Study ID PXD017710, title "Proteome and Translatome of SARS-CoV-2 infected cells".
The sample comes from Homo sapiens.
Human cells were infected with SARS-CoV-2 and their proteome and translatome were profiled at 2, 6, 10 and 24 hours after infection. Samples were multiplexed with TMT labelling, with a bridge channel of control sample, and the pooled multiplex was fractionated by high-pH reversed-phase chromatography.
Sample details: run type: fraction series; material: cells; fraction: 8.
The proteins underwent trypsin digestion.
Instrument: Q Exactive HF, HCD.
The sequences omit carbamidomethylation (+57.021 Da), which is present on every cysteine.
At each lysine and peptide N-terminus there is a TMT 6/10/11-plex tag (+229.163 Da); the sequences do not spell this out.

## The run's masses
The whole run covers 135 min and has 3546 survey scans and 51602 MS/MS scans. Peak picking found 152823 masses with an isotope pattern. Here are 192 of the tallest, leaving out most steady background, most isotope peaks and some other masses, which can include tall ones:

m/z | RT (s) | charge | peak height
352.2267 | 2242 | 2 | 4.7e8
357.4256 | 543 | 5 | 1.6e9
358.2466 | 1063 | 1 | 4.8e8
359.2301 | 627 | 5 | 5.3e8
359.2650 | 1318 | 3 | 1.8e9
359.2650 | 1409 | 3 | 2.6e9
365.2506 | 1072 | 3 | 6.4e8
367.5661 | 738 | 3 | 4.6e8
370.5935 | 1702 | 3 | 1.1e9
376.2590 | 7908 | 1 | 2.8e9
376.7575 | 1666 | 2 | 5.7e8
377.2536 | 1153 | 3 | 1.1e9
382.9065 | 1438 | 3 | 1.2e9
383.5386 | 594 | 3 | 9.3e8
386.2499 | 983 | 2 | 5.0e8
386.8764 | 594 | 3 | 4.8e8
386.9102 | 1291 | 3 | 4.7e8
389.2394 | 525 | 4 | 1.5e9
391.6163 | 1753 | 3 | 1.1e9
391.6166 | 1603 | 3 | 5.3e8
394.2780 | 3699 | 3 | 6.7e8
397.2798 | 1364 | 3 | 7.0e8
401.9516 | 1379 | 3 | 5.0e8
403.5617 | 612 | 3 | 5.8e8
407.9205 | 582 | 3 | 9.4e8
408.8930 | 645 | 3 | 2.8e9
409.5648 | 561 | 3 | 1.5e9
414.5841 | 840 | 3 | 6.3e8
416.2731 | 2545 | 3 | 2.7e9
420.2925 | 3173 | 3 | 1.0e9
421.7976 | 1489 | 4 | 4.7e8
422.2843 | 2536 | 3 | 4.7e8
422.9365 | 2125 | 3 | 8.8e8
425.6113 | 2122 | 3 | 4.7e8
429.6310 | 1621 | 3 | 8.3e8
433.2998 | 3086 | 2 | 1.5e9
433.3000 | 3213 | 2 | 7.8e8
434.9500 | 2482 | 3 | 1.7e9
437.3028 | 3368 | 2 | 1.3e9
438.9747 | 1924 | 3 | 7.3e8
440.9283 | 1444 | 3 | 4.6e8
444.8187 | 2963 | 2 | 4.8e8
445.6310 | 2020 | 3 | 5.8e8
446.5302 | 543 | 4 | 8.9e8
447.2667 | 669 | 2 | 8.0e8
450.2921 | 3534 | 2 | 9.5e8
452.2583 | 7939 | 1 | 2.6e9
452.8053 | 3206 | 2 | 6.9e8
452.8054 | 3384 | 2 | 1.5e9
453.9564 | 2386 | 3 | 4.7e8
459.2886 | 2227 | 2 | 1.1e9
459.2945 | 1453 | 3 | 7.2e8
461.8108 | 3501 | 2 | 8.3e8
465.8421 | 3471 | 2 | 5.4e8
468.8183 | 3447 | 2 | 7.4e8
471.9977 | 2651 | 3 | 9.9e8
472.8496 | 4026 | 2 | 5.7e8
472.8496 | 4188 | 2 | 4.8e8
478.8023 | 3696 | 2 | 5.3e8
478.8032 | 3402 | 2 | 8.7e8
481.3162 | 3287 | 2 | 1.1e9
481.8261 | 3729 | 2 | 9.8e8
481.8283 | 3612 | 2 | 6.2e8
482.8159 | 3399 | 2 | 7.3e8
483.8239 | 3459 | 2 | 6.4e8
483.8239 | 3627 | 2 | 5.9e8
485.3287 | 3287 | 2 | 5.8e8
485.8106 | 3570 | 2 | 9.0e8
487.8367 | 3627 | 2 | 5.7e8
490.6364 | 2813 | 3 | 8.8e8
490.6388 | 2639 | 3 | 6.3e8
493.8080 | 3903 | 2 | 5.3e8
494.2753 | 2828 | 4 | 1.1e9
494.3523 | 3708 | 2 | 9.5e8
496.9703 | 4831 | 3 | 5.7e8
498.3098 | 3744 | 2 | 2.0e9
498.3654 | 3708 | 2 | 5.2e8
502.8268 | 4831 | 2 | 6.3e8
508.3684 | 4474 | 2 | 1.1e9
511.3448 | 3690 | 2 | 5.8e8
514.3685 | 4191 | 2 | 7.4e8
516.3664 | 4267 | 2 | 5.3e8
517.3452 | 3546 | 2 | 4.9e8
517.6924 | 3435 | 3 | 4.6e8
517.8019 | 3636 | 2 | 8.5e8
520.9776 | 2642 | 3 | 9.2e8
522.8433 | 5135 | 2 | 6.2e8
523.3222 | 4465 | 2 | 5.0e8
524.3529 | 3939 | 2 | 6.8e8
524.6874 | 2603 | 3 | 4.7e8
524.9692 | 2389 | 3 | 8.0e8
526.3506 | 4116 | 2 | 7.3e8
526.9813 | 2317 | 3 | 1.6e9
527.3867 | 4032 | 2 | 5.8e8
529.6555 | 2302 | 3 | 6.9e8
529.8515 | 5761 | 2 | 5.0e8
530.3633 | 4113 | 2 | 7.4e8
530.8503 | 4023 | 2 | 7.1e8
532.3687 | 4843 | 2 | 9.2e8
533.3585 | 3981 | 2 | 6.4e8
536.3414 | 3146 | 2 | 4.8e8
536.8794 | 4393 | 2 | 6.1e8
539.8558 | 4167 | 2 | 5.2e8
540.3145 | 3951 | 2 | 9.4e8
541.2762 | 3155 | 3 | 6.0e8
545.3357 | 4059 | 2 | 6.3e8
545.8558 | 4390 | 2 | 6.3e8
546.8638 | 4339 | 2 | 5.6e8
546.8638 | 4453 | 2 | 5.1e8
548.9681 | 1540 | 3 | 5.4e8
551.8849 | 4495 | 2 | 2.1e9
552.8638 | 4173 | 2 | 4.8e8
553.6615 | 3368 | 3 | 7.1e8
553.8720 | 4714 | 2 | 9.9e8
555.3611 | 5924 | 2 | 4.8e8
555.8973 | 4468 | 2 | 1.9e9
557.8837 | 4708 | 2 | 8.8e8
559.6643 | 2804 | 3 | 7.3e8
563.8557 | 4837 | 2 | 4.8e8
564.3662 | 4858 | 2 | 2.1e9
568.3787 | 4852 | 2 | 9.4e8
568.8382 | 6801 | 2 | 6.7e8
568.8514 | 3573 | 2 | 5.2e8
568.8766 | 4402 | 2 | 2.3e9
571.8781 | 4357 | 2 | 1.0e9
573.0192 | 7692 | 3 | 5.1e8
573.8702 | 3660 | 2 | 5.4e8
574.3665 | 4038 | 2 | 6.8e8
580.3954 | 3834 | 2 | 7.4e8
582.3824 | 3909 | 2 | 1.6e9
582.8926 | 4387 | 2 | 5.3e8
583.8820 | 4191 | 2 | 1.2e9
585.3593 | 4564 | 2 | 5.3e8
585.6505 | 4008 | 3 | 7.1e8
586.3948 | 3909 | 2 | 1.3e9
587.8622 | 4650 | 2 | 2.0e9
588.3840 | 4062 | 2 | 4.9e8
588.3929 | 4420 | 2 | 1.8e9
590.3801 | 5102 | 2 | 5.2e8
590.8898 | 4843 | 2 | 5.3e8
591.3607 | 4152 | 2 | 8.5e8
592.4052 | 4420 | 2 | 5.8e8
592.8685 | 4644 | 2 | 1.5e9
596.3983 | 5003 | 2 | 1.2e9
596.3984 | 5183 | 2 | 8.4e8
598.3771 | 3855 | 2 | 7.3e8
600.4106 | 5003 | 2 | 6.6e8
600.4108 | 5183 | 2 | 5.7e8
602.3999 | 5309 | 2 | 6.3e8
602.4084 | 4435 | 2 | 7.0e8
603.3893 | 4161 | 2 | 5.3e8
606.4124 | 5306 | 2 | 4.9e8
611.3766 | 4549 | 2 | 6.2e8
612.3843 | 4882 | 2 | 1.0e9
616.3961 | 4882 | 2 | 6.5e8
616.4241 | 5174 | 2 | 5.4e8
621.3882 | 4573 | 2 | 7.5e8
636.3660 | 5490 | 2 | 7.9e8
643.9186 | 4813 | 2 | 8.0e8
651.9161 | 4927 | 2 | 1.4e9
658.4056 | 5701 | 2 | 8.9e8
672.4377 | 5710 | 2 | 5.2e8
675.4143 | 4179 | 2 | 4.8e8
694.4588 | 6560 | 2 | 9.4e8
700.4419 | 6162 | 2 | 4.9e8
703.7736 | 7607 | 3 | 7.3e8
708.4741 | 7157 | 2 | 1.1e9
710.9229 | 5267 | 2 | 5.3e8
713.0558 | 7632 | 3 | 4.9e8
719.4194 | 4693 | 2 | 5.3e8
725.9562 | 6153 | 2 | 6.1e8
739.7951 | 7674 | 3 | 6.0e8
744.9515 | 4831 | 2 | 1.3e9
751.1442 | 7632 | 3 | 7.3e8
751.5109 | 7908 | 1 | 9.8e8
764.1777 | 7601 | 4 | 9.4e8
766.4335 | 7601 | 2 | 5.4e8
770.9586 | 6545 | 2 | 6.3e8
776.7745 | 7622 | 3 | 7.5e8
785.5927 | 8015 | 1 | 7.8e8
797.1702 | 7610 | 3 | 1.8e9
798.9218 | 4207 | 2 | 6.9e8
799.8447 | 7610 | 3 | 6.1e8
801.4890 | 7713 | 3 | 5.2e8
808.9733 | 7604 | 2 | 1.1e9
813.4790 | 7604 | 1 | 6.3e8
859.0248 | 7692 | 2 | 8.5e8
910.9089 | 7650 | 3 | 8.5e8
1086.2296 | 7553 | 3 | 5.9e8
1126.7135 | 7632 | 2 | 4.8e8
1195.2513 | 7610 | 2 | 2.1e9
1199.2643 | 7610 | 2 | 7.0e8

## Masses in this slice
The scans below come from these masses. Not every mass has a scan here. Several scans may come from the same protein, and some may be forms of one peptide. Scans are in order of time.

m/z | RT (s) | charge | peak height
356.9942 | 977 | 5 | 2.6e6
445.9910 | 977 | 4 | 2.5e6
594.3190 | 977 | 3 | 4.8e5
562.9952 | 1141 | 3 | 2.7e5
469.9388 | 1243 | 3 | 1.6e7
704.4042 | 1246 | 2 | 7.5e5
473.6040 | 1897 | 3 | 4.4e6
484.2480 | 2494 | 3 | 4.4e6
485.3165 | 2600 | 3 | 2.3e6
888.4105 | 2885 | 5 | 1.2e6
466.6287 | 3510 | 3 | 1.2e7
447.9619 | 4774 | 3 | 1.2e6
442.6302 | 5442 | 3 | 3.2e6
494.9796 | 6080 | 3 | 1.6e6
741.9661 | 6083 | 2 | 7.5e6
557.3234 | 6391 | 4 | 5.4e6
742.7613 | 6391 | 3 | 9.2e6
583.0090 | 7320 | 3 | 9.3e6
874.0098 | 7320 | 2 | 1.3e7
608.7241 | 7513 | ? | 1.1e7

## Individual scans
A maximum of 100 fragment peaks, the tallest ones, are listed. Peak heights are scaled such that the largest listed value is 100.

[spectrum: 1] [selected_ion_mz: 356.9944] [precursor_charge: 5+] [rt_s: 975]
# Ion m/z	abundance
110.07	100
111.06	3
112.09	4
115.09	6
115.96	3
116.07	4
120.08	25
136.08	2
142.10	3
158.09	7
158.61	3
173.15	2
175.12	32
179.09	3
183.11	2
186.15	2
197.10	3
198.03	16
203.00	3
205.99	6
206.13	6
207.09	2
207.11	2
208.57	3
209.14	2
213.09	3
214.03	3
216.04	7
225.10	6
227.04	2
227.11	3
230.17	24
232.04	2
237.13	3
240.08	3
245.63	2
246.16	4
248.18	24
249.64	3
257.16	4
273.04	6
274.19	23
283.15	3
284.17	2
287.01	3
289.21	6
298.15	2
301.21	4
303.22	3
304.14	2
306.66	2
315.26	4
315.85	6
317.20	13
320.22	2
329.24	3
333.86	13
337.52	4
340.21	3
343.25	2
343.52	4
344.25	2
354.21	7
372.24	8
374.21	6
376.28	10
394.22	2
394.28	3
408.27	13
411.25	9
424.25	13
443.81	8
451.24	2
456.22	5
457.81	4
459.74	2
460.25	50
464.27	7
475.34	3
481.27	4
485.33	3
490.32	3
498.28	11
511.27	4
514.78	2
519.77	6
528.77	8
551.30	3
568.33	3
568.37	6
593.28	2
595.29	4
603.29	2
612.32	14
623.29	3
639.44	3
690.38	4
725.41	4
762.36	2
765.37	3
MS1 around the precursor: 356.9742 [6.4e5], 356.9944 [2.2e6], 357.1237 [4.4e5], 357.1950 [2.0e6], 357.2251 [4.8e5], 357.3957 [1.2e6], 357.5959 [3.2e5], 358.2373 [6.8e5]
Proposed sequence: SFSRPDHLNSHVR
ID confidence: very high
Source protein: Myc-associated zinc finger protein (MAZ, P56270)
Interpreted peaks:
110.07 → Imm-H
460.25 → b6++
175.12 → y1
120.08 → Imm-F
230.17 → tag ion
274.19 → y2
612.32 → y5
317.20 → b1
498.28 → y4
411.25 → y3
528.77 → b7++
158.09 → y1-NH3
354.21 → b4++
464.27 → b2
225.10 → int(SH)
206.13 → y3++
289.21 → a1
519.77 → b7-H2O++
456.22 → int(SRPD)
257.16 → y2-NH3
112.09 → Imm-R-NH3
690.38 → b4-NH3
595.29 → y5-NH3
725.41 → y6
237.13 → int(HV)
197.10 → int(SH-CO)
551.30 → b3
249.64 → y4++
213.09 → int(PD)
451.24 → b6-H2O++
207.09 → int(SH-H2O)
394.22 → y3-NH3
209.14 → int(HV-CO)
298.15 → y5-NH3++
306.66 → y5++

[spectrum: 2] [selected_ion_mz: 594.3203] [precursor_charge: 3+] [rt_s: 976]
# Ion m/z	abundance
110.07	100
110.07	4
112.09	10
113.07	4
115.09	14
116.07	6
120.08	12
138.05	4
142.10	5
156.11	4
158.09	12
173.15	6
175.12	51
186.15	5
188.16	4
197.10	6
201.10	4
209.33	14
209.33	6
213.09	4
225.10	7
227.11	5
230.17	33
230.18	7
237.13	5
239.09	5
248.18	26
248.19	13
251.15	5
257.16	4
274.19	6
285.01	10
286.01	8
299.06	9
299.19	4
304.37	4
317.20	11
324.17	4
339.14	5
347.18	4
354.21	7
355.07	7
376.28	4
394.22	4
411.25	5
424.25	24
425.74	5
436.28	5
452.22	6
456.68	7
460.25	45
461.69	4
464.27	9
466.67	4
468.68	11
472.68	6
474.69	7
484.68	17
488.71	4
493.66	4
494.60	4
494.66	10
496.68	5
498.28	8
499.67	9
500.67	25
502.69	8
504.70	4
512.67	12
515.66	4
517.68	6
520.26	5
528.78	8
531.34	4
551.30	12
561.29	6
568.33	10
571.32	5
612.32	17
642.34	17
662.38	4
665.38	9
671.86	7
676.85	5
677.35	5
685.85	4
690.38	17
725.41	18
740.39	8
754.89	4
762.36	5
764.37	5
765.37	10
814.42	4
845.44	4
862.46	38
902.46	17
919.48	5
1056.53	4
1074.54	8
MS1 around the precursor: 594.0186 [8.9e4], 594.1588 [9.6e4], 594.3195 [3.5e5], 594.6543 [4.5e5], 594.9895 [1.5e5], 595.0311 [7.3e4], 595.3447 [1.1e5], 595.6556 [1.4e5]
The same neutral mass as scan 1, in a different charge state and at about the same time. Recurring here: that scan's b6++, b7++, y1, y2, y3, y4, y5 and y6.
Proposed sequence: SFSRPDHLNSHVR
ID confidence: very high
Source protein: Myc-associated zinc finger protein (MAZ, P56270)
Interpreted peaks:
110.07 → Imm-H
175.12 → y1
460.25 → b6++
862.46 → y7
230.17 → tag ion
725.41 → y6
642.34 → b9++
612.32 → y5
690.38 → b4-NH3
902.46 → b6-NH3
551.30 → b3
120.08 → Imm-F
158.09 → y1-NH3
317.20 → b1
112.09 → Imm-R-NH3
464.27 → b2
1074.54 → y9
498.28 → y4
528.78 → b7++
354.21 → b4++
225.10 → int(SH)
452.22 → int(HLNS)
274.19 → y2
197.10 → int(SH-CO)
251.15 → int(HL)
677.35 → b10-NH3++
339.14 → int(NSH)
237.13 → int(HV)
676.85 → b10-H2O++
919.48 → b6
520.26 → b7-NH3++
411.25 → y3
436.28 → a2
845.44 → y7-NH3
213.09 → int(PD)
1056.53 → b7
685.85 → b10++
324.17 → int(SHV)
257.16 → y2-NH3
394.22 → y3-NH3

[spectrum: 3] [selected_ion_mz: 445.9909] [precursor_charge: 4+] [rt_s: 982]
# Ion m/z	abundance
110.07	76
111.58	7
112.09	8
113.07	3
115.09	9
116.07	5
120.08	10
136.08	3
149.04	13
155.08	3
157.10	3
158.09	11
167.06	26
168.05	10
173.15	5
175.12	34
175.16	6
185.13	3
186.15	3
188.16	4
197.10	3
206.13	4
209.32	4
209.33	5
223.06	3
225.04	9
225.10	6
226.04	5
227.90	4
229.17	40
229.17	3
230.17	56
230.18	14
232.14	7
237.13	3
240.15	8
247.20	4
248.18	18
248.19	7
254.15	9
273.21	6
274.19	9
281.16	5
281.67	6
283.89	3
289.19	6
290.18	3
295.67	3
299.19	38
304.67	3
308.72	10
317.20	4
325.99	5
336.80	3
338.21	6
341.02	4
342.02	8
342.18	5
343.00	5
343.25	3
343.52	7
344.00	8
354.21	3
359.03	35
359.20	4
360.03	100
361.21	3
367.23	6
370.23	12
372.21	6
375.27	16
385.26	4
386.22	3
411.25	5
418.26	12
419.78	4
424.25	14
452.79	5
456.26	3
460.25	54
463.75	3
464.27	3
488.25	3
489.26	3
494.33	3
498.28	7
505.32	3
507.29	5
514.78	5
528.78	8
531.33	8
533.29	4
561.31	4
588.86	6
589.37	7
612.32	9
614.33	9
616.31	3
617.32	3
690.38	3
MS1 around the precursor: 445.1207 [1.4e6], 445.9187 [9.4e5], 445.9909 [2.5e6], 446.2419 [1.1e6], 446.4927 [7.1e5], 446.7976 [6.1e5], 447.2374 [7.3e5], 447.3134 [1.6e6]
Same neutral mass as scan 1, in a different charge state and at about the same time. Shared peaks include that scan's b6++, b7++, y1, y2, y3, y3++, y4 and y5.
Proposed sequence: SFSRPDHLNSHVR
ID confidence: very high
Source protein: Myc-associated zinc finger protein (MAZ, P56270)
Interpreted peaks:
110.07 → Imm-H
230.17 → tag ion
460.25 → b6++
175.12 → y1
158.09 → y1-NH3
120.08 → Imm-F
612.32 → y5
274.19 → y2
528.78 → b7++
112.09 → Imm-R-NH3
498.28 → y4
411.25 → y3
533.29 → b3-H2O
317.20 → b1
206.13 → y3++
464.27 → b2
690.38 → b4-NH3
354.21 → b4++

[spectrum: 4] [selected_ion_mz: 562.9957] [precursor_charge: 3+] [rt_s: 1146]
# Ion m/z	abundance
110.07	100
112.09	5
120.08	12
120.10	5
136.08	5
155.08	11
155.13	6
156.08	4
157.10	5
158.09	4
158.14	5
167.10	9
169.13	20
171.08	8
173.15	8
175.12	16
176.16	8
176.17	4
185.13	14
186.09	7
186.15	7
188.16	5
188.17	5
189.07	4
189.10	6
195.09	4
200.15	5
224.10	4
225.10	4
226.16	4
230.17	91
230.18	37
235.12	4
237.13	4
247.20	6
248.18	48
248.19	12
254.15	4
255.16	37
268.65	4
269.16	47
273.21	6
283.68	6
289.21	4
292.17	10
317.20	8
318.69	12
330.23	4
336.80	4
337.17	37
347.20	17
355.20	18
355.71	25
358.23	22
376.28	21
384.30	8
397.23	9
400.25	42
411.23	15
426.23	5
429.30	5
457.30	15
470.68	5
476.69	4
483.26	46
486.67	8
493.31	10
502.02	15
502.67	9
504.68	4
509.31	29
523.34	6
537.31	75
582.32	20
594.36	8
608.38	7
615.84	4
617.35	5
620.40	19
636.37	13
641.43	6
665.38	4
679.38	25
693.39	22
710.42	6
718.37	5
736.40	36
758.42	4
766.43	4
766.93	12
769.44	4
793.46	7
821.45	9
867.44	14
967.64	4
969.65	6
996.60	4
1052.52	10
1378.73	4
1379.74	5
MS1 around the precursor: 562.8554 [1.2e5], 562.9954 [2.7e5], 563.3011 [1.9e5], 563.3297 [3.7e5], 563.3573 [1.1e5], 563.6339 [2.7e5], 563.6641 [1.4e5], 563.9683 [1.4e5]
Proposed sequence: QVHSTERPFK
ID confidence: very high
Source protein: Myc-associated zinc finger protein (MAZ, P56270)
Interpreted peaks:
110.07 → Imm-H
230.17 → tag ion
358.23 → b1
376.28 → y1
620.40 → y3
457.30 → b2
120.08 → Imm-F
594.36 → b3
523.34 → y2
112.09 → Imm-R-NH3
429.30 → a2
615.84 → y8++
330.23 → a1
665.38 → y9++

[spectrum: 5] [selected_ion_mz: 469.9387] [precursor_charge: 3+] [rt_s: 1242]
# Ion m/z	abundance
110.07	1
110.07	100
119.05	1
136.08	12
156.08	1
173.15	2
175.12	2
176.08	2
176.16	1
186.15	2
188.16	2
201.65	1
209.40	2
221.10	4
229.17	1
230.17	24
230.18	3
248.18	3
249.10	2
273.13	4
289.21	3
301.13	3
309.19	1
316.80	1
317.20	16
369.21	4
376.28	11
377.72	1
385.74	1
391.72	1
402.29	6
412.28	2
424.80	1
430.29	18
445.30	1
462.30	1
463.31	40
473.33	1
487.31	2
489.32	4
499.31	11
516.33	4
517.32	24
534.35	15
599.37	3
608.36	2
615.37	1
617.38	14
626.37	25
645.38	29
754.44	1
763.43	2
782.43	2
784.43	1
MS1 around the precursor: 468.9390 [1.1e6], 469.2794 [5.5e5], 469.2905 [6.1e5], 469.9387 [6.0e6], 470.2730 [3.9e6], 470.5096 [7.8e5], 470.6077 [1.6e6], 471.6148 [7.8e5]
Proposed sequence: SISQHYSK
ID confidence: very high
Source protein: RNA polymerase II-associated factor 1 homolog (PAF1, Q8N7H5)
Interpreted peaks:
110.07 → Imm-H
463.31 → y2
645.38 → b4
626.37 → y3
230.17 → tag ion
517.32 → b3
430.29 → b2
317.20 → b1
617.38 → a4
136.08 → Imm-Y
376.28 → y1
499.31 → b3-H2O
402.29 → a2
273.13 → int(HY-CO)
489.32 → a3
301.13 → int(HY)
289.21 → a1
608.36 → y3-H2O
782.43 → b5
763.43 → y4
412.28 → b2-H2O
445.30 → y2-H2O
754.44 → a5
391.72 → b5++

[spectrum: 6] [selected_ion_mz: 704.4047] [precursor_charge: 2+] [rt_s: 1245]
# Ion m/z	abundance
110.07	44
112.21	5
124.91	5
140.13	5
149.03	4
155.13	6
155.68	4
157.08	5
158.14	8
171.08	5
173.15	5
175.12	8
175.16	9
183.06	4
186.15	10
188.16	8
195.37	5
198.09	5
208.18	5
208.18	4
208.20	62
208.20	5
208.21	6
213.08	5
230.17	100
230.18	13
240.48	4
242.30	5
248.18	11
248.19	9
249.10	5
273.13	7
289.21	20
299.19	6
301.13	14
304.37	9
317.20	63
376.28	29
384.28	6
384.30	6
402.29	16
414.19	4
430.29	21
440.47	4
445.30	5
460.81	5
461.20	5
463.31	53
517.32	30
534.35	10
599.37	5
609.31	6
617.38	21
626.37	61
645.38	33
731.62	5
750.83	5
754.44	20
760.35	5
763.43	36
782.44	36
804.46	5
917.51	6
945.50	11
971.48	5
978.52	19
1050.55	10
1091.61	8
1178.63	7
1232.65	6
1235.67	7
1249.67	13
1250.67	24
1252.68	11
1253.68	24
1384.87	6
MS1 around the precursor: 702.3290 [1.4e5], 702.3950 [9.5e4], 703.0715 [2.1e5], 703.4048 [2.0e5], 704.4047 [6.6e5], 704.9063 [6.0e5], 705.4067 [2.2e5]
The same neutral mass as scan 5, in a different charge state and at about the same time. Recurring here: scan 5's b2, b3, b4, b5, y1, y2, y3 and y4.
Proposed sequence: SISQHYSK
ID confidence: very high
Source protein: RNA polymerase II-associated factor 1 homolog (PAF1, Q8N7H5)
Interpreted peaks:
230.17 → tag ion
317.20 → b1
626.37 → y3
463.31 → y2
110.07 → Imm-H
782.44 → b5
763.43 → y4
645.38 → b4
517.32 → b3
376.28 → y1
430.29 → b2
617.38 → a4
754.44 → a5
289.21 → a1
978.52 → y6
402.29 → a2
301.13 → int(HY)
945.50 → b6
1091.61 → y7
273.13 → int(HY-CO)
917.51 → a6
445.30 → y2-H2O

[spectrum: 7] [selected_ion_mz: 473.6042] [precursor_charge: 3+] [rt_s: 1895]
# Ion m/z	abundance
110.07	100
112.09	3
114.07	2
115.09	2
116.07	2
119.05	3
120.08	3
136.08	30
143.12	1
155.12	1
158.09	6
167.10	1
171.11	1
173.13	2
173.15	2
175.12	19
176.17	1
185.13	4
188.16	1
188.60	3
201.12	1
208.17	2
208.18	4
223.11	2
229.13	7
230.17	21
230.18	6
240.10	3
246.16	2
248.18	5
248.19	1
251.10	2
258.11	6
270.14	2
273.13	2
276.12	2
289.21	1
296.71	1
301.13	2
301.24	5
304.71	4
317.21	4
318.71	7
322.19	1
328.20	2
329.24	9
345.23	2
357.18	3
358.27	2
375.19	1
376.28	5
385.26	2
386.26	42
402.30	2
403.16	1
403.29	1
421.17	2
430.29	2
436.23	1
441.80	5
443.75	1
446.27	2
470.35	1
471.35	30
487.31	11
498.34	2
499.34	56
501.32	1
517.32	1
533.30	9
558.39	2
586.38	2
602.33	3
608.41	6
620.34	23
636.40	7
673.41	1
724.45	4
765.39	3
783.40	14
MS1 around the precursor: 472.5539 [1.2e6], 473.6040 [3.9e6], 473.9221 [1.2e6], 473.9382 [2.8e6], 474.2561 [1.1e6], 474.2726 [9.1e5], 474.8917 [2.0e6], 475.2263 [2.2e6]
Proposed sequence: VGLHYSSTVAR
ID confidence: very high
Source protein: Protein FAM83F (FAM83F, Q8NEG4)
Interpreted peaks:
110.07 → Imm-H
499.34 → b3
386.26 → b2
471.35 → a3
136.08 → Imm-Y
620.34 → y6
230.17 → tag ion
175.12 → y1
783.40 → y7
533.30 → y5
329.24 → b1
636.40 → b4
229.13 → y2-NH3
318.71 → b4++
258.11 → int(SST-H2O)
158.09 → y1-NH3
608.41 → a4
301.24 → a1
765.39 → y7-H2O
602.33 → y6-H2O
112.09 → Imm-R-NH3
358.27 → a2
173.13 → int(TV-CO)
446.27 → y4
328.20 → y3-NH3
246.16 → y2
223.11 → int(YS-CO)
301.13 → int(HY)
251.10 → int(YS)
276.12 → int(SST)
345.23 → y3
273.13 → int(HY-CO)
171.11 → int(GL)
443.75 → b6++
143.12 → int(GL-CO)
201.12 → int(TV)
375.19 → int(SSTV)

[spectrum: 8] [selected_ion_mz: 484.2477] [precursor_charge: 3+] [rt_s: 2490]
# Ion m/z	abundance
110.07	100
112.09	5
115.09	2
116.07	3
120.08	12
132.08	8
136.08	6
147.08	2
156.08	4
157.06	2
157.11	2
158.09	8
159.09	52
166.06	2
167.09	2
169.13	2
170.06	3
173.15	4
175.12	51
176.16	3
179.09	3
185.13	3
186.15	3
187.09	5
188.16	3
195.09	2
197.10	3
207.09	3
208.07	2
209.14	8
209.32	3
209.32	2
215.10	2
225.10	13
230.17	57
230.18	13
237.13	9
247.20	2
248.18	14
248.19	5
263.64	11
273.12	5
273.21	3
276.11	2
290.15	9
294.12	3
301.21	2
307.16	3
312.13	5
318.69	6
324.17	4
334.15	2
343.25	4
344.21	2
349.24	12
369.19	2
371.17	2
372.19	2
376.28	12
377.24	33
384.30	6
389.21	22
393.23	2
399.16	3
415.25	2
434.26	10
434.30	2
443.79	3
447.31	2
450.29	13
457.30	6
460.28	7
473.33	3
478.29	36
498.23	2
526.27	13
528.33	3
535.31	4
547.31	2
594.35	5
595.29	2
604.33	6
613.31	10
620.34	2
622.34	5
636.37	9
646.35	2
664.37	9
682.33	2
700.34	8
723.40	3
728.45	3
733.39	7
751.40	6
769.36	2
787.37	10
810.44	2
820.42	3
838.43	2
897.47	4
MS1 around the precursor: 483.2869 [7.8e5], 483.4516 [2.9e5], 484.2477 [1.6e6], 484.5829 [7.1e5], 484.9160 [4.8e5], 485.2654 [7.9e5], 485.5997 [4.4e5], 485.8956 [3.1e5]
Proposed sequence: FTWSSSHVDR
ID confidence: very high
Source protein: Protein FAM83F (FAM83F, Q8NEG4)
Interpreted peaks:
110.07 → Imm-H
230.17 → tag ion
159.09 → Imm-W
175.12 → y1
478.29 → b2
377.24 → b1
389.21 → y3
225.10 → int(SH)
450.29 → a2
526.27 → y4
120.08 → Imm-F
349.24 → a1
263.64 → y4++
613.31 → y5
787.37 → y7
636.37 → a3
290.15 → y2
664.37 → b3
237.13 → int(HV)
209.14 → int(HV-CO)
700.34 → y6
158.09 → y1-NH3
460.28 → b2-H2O
733.39 → b4-H2O
751.40 → b4
312.13 → int(SSH)
273.12 → y2-NH3
112.09 → Imm-R-NH3
324.17 → int(SHV)
307.16 → y5++
197.10 → int(SH-CO)
399.16 → int(SSSH)
723.40 → a4
294.12 → int(SSH-H2O)
820.42 → b5-H2O
207.09 → int(SH-H2O)
838.43 → b5
810.44 → a5
646.35 → b3-H2O
372.19 → y3-NH3
595.29 → y5-H2O
157.11 → y1-H2O
769.36 → y7-H2O
682.33 → y6-H2O
215.10 → int(VD)

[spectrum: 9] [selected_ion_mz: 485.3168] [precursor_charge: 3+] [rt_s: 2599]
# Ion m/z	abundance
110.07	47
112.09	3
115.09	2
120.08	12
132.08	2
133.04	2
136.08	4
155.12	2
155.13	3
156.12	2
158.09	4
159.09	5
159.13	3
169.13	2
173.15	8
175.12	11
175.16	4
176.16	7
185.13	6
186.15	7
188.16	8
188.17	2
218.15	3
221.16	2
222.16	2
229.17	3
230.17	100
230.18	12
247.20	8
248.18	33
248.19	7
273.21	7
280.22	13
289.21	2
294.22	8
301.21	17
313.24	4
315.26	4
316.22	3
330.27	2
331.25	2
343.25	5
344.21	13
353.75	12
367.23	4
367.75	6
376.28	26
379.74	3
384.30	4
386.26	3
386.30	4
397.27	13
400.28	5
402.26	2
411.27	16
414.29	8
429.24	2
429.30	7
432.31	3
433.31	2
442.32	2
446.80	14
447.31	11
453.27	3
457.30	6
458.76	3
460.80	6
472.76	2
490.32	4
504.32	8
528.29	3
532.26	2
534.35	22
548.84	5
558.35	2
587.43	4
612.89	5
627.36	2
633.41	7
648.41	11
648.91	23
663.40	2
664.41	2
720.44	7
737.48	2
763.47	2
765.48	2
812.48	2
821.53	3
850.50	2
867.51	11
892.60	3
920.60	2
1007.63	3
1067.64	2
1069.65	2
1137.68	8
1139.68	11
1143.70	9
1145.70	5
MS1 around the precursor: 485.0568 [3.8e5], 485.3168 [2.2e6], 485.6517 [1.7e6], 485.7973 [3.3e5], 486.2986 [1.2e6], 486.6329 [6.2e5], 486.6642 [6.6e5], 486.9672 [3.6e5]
Proposed sequence: KFSVSAK
ID confidence: very high
Source protein: Mitogen-activated protein kinase kinase kinase kinase 3 (MAP4K3, Q8IVH8)
Interpreted peaks:
230.17 → tag ion
376.28 → y1
534.35 → y3
411.27 → b3++
120.08 → Imm-F
447.31 → y2
867.51 → y6
294.22 → b1++
504.32 → b5++
720.44 → y5
429.30 → y2-H2O
633.41 → y4
367.75 → b2++
460.80 → b4++
587.43 → b1
1007.63 → b5
821.53 → b3
892.60 → a4
402.26 → b3-H2O++
920.60 → b4

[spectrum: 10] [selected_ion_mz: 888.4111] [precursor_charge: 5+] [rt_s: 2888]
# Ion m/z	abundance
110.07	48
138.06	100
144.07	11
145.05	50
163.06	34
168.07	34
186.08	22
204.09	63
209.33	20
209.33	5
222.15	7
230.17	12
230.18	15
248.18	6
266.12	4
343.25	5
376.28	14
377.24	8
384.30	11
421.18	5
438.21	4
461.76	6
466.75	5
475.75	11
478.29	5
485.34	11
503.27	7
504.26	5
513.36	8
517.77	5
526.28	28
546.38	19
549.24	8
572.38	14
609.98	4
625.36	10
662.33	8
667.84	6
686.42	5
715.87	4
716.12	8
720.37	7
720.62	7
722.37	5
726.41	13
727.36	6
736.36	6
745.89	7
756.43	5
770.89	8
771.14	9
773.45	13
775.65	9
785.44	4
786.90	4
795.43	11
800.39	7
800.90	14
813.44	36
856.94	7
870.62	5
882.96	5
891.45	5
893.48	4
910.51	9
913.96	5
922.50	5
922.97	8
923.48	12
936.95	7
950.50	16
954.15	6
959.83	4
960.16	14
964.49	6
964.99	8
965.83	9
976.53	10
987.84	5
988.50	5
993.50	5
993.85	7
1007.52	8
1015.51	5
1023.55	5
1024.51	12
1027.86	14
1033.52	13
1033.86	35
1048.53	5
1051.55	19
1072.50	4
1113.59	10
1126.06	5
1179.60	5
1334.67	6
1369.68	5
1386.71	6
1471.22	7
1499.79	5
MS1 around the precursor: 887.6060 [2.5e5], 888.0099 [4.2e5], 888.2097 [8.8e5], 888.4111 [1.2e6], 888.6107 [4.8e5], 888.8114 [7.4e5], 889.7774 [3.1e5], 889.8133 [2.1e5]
Proposed sequence: AQLENHEPEEEEEEEMETEEKEAGGSDEEQEK isolated at M+3
ID confidence: low
Source protein: RNA polymerase II-associated factor 1 homolog (PAF1, Q8N7H5), if the peptide is right
Interpreted peaks:
110.07 → Imm-H
526.28 → b7++
1051.55 → b7
376.28 → y1
1033.52 → b7-H2O
230.17 → tag ion
461.76 → b6++
882.96 → y12++
1023.55 → a7
922.50 → b6
785.44 → b5

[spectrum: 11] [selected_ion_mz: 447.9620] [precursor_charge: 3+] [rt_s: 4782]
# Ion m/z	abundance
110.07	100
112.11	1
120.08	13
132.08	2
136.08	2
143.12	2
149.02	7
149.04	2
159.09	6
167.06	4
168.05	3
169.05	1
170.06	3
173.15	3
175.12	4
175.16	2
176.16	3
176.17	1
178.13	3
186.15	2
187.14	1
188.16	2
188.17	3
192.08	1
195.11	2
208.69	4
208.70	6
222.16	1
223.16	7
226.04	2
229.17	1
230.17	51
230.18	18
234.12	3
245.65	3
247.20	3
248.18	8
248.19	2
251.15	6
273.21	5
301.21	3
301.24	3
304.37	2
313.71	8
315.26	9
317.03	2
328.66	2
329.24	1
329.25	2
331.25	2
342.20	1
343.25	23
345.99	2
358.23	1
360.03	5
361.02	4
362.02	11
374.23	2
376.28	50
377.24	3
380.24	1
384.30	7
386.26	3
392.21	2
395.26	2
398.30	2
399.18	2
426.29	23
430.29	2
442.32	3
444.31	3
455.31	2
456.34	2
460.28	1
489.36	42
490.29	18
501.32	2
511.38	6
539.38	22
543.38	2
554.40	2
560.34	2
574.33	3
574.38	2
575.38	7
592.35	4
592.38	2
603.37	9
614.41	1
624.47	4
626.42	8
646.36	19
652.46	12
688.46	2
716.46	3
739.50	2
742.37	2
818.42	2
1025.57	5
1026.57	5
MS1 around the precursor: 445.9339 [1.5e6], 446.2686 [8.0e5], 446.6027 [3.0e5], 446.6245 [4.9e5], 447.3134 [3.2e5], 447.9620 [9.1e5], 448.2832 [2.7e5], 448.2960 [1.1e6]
Proposed sequence: LM[+15.9949]LLHIK
ID confidence: very high
Source protein: 1-acyl-sn-glycerol-3-phosphate acyltransferase alpha (AGPAT1, Q99943)
Interpreted peaks:
110.07 → Imm-H
230.17 → tag ion
376.28 → y1
489.36 → y2
426.29 → b2-CH4SO
343.25 → b1
539.38 → b3-CH4SO
490.29 → b2
652.46 → b4-CH4SO
603.37 → b3
315.26 → a1
626.42 → y3
313.71 → y3++
223.16 → int(LH-CO)
575.38 → a3
251.15 → int(LH)
716.46 → b4
688.46 → a4
739.50 → y4

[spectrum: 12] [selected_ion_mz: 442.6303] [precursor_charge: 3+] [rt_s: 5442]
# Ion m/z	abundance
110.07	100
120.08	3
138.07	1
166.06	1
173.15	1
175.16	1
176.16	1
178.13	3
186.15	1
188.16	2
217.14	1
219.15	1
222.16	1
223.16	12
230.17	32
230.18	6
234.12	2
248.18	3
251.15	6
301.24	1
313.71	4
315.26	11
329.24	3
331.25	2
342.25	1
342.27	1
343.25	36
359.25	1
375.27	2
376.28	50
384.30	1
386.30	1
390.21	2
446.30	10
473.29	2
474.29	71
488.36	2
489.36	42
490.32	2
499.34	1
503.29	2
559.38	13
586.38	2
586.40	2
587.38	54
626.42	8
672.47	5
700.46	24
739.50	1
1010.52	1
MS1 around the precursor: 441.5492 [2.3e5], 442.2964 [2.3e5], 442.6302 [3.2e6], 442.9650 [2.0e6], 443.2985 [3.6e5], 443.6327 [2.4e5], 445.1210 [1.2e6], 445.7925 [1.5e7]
Against scan 11, the neutral mass is about 16.00 Da lighter. Recurring here: scan 11's b1, y1, y2, y3, y3++ and y4. Shifted by that mass: scan 11's b2 to 474.29, b3 to 587.38, b4 to 700.46.
Proposed sequence: LMLLHIK
ID confidence: very high
Source protein: 1-acyl-sn-glycerol-3-phosphate acyltransferase alpha (AGPAT1, Q99943)
Interpreted peaks:
110.07 → Imm-H
474.29 → b2
587.38 → b3
376.28 → y1
489.36 → y2
343.25 → b1
230.17 → tag ion
700.46 → b4
559.38 → a3
223.16 → int(LH-CO)
315.26 → a1
446.30 → a2
626.42 → y3
251.15 → int(LH)
672.47 → a4
313.71 → y3++
359.25 → y1-NH3
739.50 → y4

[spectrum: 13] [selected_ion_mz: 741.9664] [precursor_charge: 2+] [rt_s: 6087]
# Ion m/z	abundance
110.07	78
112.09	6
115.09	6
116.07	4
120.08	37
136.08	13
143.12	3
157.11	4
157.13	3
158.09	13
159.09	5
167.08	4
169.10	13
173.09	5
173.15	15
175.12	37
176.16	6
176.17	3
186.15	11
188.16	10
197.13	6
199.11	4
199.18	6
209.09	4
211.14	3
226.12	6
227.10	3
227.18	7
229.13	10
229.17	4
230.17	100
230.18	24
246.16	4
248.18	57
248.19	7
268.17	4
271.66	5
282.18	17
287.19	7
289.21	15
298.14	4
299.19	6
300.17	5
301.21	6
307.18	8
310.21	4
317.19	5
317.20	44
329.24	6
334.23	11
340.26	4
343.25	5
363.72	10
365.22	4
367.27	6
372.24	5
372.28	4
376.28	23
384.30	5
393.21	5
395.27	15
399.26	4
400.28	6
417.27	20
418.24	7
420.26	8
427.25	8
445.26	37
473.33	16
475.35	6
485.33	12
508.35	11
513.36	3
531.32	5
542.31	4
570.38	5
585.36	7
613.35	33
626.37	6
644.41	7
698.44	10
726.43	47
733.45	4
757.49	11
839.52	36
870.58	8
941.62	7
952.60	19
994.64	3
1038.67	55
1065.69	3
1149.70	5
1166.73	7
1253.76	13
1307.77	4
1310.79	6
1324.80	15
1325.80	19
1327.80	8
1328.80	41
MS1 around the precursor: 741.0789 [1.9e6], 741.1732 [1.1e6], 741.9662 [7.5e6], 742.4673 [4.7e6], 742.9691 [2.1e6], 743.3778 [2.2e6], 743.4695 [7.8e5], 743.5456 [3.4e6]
Proposed sequence: SQPAILLLTAAR
ID confidence: very high
Source protein: Torsin-1A-interacting protein 1 (TOR1AIP1, Q5JTV8)
Interpreted peaks:
230.17 → tag ion
1038.67 → y10
726.43 → b5
317.20 → b1
175.12 → y1
445.26 → b2
839.52 → b6
613.35 → b4
417.27 → a2
952.60 → b7
282.18 → int(PAI)
395.27 → int(PAIL)
289.21 → a1
158.09 → y1-NH3
508.35 → int(PAILL)
757.49 → y7
698.44 → a5
229.13 → y2-NH3
870.58 → y8
427.25 → b2-H2O
1166.73 → b9
644.41 → y6
585.36 → a4
941.62 → y9
418.24 → y4
112.09 → Imm-R-NH3
531.32 → y5
317.19 → y3
1149.70 → b9-NH3
300.17 → y3-NH3
340.26 → int(ILL)
542.31 → b3
246.16 → y2
157.11 → y1-H2O
733.45 → p-NH3++
1065.69 → b8

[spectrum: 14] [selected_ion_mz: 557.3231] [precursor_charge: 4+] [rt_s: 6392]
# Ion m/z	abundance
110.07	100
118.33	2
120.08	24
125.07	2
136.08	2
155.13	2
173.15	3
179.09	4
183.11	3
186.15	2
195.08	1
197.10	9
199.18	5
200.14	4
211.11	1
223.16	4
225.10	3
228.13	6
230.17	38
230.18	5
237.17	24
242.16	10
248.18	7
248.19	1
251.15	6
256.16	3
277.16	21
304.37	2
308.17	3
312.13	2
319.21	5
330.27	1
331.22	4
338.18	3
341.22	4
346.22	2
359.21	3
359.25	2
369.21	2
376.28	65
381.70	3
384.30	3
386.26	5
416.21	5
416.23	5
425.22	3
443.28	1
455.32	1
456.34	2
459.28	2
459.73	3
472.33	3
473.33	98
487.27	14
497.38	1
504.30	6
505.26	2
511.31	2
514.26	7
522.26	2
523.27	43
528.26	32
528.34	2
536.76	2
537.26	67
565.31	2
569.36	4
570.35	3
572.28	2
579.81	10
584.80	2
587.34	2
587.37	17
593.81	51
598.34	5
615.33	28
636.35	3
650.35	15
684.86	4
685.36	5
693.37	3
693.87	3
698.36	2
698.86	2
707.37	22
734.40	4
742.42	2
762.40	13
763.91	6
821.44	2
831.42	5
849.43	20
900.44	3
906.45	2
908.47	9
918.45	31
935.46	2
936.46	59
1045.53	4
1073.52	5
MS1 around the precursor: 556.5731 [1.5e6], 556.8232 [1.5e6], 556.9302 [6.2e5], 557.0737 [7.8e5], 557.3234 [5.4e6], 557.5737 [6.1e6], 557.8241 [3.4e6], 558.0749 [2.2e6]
Proposed sequence: EGAQFSSHLINLLNPK
ID confidence: very high
Source protein: Phospholipase A-2-activating protein (PLAA, Q9Y263)
Interpreted peaks:
110.07 → Imm-H
473.33 → y2
537.26 → b8++
376.28 → y1
936.46 → b7
593.81 → b9++
230.17 → tag ion
528.26 → b8-H2O++
918.45 → b7-H2O
615.33 → b4
120.08 → Imm-F
237.17 → y2++
707.37 → b11++
849.43 → b6
587.37 → y3
650.35 → b10++
487.27 → b3
762.40 → b5
908.47 → a7
197.10 → int(SH-CO)
228.13 → int(IN)
251.15 → int(HL)
763.91 → b12++
416.23 → b2
1073.52 → b8
831.42 → b6-H2O
341.22 → int(LIN)
1045.53 → a8
569.36 → y3-H2O
200.14 → int(IN-CO)
223.16 → int(HL-CO)
331.22 → a1
734.40 → a5
425.22 → int(SSHL)
225.10 → int(SH)
570.35 → y3-NH3
338.18 → int(SHL)
359.21 → b1
821.44 → a6
459.28 → a3
312.13 → int(SSH)
587.34 → a4
698.86 → b11-H2O++ 13C
698.36 → b11-H2O++
584.80 → b9-H2O++
359.25 → y1-NH3
455.32 → y2-H2O

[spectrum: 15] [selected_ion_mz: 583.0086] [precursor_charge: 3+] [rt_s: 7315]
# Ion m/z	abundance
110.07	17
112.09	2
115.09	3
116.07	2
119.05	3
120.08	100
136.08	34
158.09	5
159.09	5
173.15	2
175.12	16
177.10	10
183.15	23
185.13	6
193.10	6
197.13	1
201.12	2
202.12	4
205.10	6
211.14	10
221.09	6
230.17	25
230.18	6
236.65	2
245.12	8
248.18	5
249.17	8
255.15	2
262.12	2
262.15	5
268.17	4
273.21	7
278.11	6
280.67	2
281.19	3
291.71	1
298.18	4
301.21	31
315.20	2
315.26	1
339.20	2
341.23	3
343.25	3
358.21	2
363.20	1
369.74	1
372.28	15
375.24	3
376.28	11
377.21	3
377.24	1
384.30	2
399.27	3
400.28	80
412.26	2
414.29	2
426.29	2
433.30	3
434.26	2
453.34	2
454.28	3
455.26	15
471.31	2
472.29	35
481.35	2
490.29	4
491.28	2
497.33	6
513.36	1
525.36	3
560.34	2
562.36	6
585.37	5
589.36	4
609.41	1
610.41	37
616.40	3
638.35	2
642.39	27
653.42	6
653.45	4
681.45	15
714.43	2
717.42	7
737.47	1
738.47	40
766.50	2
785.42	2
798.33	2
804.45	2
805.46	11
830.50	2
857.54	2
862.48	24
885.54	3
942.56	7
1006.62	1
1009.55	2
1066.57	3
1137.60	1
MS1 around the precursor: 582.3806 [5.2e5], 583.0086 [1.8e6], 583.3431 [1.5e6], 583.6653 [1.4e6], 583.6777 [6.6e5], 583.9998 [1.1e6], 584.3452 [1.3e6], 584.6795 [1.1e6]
Proposed sequence: AVPLAGFGYGLPISR
ID confidence: very high
Source protein: [Pyruvate dehydrogenase (acetyl-transferring)] kinase isozyme 1, mitochondrial (PDK1, Q15118)
Interpreted peaks:
120.08 → Imm-F
400.28 → b2
738.47 → b6
610.41 → b4
472.29 → y4
136.08 → Imm-Y
301.21 → b1
642.39 → y6
230.17 → tag ion
862.48 → y8
183.15 → int(PL-CO)
175.12 → y1
681.45 → b5
372.28 → a2
455.26 → y4-NH3
805.46 → y7
211.14 → int(PL)
177.10 → int(GF-CO)
245.12 → y2-NH3
273.21 → a1
942.56 → b8
193.10 → int(GY-CO)
185.13 → int(LA)
205.10 → int(GF)
221.09 → int(GY)
278.11 → int(GYG)
497.33 → b3
585.37 → y5
158.09 → y1-NH3
262.15 → y2
653.45 → a5
268.17 → int(GLP)
298.18 → int(PIS)
1066.57 → y10
885.54 → b7
454.28 → y4-H2O
375.24 → y3
1009.55 → y9
236.65 → y4++
358.21 → y3-NH3
262.12 → int(GFG)
857.54 → a7
112.09 → Imm-R-NH3
201.12 → int(IS)
339.20 → int(PLAG)
197.13 → int(VP)
1137.60 → y11

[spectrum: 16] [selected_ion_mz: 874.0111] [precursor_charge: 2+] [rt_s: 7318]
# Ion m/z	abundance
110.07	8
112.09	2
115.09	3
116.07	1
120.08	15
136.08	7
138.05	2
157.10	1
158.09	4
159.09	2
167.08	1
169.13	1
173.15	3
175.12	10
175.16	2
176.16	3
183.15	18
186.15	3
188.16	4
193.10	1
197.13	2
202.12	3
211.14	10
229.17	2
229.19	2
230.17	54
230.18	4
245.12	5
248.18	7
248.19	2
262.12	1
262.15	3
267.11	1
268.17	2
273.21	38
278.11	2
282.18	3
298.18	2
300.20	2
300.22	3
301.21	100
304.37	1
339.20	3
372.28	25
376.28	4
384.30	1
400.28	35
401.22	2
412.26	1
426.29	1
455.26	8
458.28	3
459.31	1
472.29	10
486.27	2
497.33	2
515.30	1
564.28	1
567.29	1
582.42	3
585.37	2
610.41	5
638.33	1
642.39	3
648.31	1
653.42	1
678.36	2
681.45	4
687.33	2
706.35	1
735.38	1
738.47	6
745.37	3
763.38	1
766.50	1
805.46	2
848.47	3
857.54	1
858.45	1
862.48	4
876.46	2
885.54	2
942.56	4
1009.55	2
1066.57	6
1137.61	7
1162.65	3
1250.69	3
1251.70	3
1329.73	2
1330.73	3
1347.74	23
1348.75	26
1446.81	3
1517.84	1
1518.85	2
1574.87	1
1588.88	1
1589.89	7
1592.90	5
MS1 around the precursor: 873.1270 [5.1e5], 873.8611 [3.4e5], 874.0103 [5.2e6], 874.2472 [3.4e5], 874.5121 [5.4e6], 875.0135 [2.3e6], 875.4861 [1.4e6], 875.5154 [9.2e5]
Same neutral mass as scan 15, at another charge and at about the same time. Recurring here: that scan's y4, y5, y6, y7, y8, y9, y10 and y11.
Proposed sequence: AVPLAGFGYGLPISR
ID confidence: very high
Source protein: [Pyruvate dehydrogenase (acetyl-transferring)] kinase isozyme 1, mitochondrial (PDK1, Q15118)
Interpreted peaks:
301.21 → b1
230.17 → tag ion
273.21 → a1
400.28 → b2
1348.75 → y13 13C
372.28 → a2
1347.74 → y13
183.15 → int(PL-CO)
120.08 → Imm-F
472.29 → y4
211.14 → int(PL)
175.12 → y1
455.26 → y4-NH3
136.08 → Imm-Y
1137.61 → y11
1066.57 → y10
738.47 → b6
610.41 → b4
245.12 → y2-NH3
862.48 → y8
681.45 → b5
942.56 → b8
158.09 → y1-NH3
339.20 → int(PLAG)
1330.73 → y13-H2O 13C
1251.70 → y12 13C
282.18 → int(PLA)
262.15 → y2
1446.81 → y14
642.39 → y6
1250.69 → y12
1162.65 → b10
582.42 → a4
298.18 → int(PIS)
197.13 → int(VP)
805.46 → y7
497.33 → b3
112.09 → Imm-R-NH3
585.37 → y5
1009.55 → y9
1329.73 → y13-H2O
268.17 → int(GLP)
486.27 → int(PLAGF)
278.11 → int(GYG)
885.54 → b7
857.54 → a7
262.12 → int(GFG)
169.13 → int(VP-CO)

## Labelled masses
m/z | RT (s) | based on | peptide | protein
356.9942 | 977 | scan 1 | SFSRPDHLNSHVR | MAZ
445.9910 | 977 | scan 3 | SFSRPDHLNSHVR | MAZ
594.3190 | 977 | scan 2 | SFSRPDHLNSHVR | MAZ
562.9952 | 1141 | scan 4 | QVHSTERPFK | MAZ
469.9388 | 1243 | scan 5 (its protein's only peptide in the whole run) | SISQHYSK | PAF1 (rests on one peptide)
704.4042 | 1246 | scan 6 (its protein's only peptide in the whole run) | SISQHYSK | PAF1 (rests on one peptide)
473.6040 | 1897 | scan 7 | VGLHYSSTVAR | FAM83F
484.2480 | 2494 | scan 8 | FTWSSSHVDR | FAM83F
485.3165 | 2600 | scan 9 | KFSVSAK | MAP4K3
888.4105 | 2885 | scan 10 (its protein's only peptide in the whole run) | AQLENHEPEEEEEEEMETEEKEAGGSDEEQEK isolated at M+3 (uncertain) | PAF1, if the peptide is right (rests on one peptide)
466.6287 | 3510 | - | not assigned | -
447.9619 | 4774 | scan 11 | LM[+15.9949]LLHIK | AGPAT1
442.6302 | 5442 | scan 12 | LMLLHIK | AGPAT1
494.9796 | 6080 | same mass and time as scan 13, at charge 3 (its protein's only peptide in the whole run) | SQPAILLLTAAR | TOR1AIP1 (rests on one peptide)
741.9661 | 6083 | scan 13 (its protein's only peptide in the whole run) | SQPAILLLTAAR | TOR1AIP1 (rests on one peptide)
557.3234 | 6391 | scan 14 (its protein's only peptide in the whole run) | EGAQFSSHLINLLNPK | PLAA (rests on one peptide)
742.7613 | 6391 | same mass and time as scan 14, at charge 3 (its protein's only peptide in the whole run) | EGAQFSSHLINLLNPK | PLAA (rests on one peptide)
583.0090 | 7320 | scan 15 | AVPLAGFGYGLPISR | PDK1
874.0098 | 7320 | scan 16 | AVPLAGFGYGLPISR | PDK1
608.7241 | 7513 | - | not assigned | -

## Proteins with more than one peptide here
- Scans 1, 2, 3 and 4: 2 peptides of Myc-associated zinc finger protein (MAZ, P56270). These scans cover residues 345-367 of its 477 residues.
- Scans 7 and 8: 2 peptides of Protein FAM83F (FAM83F, Q8NEG4). These scans cover residues 261-270 and 310-320 of its 500 residues.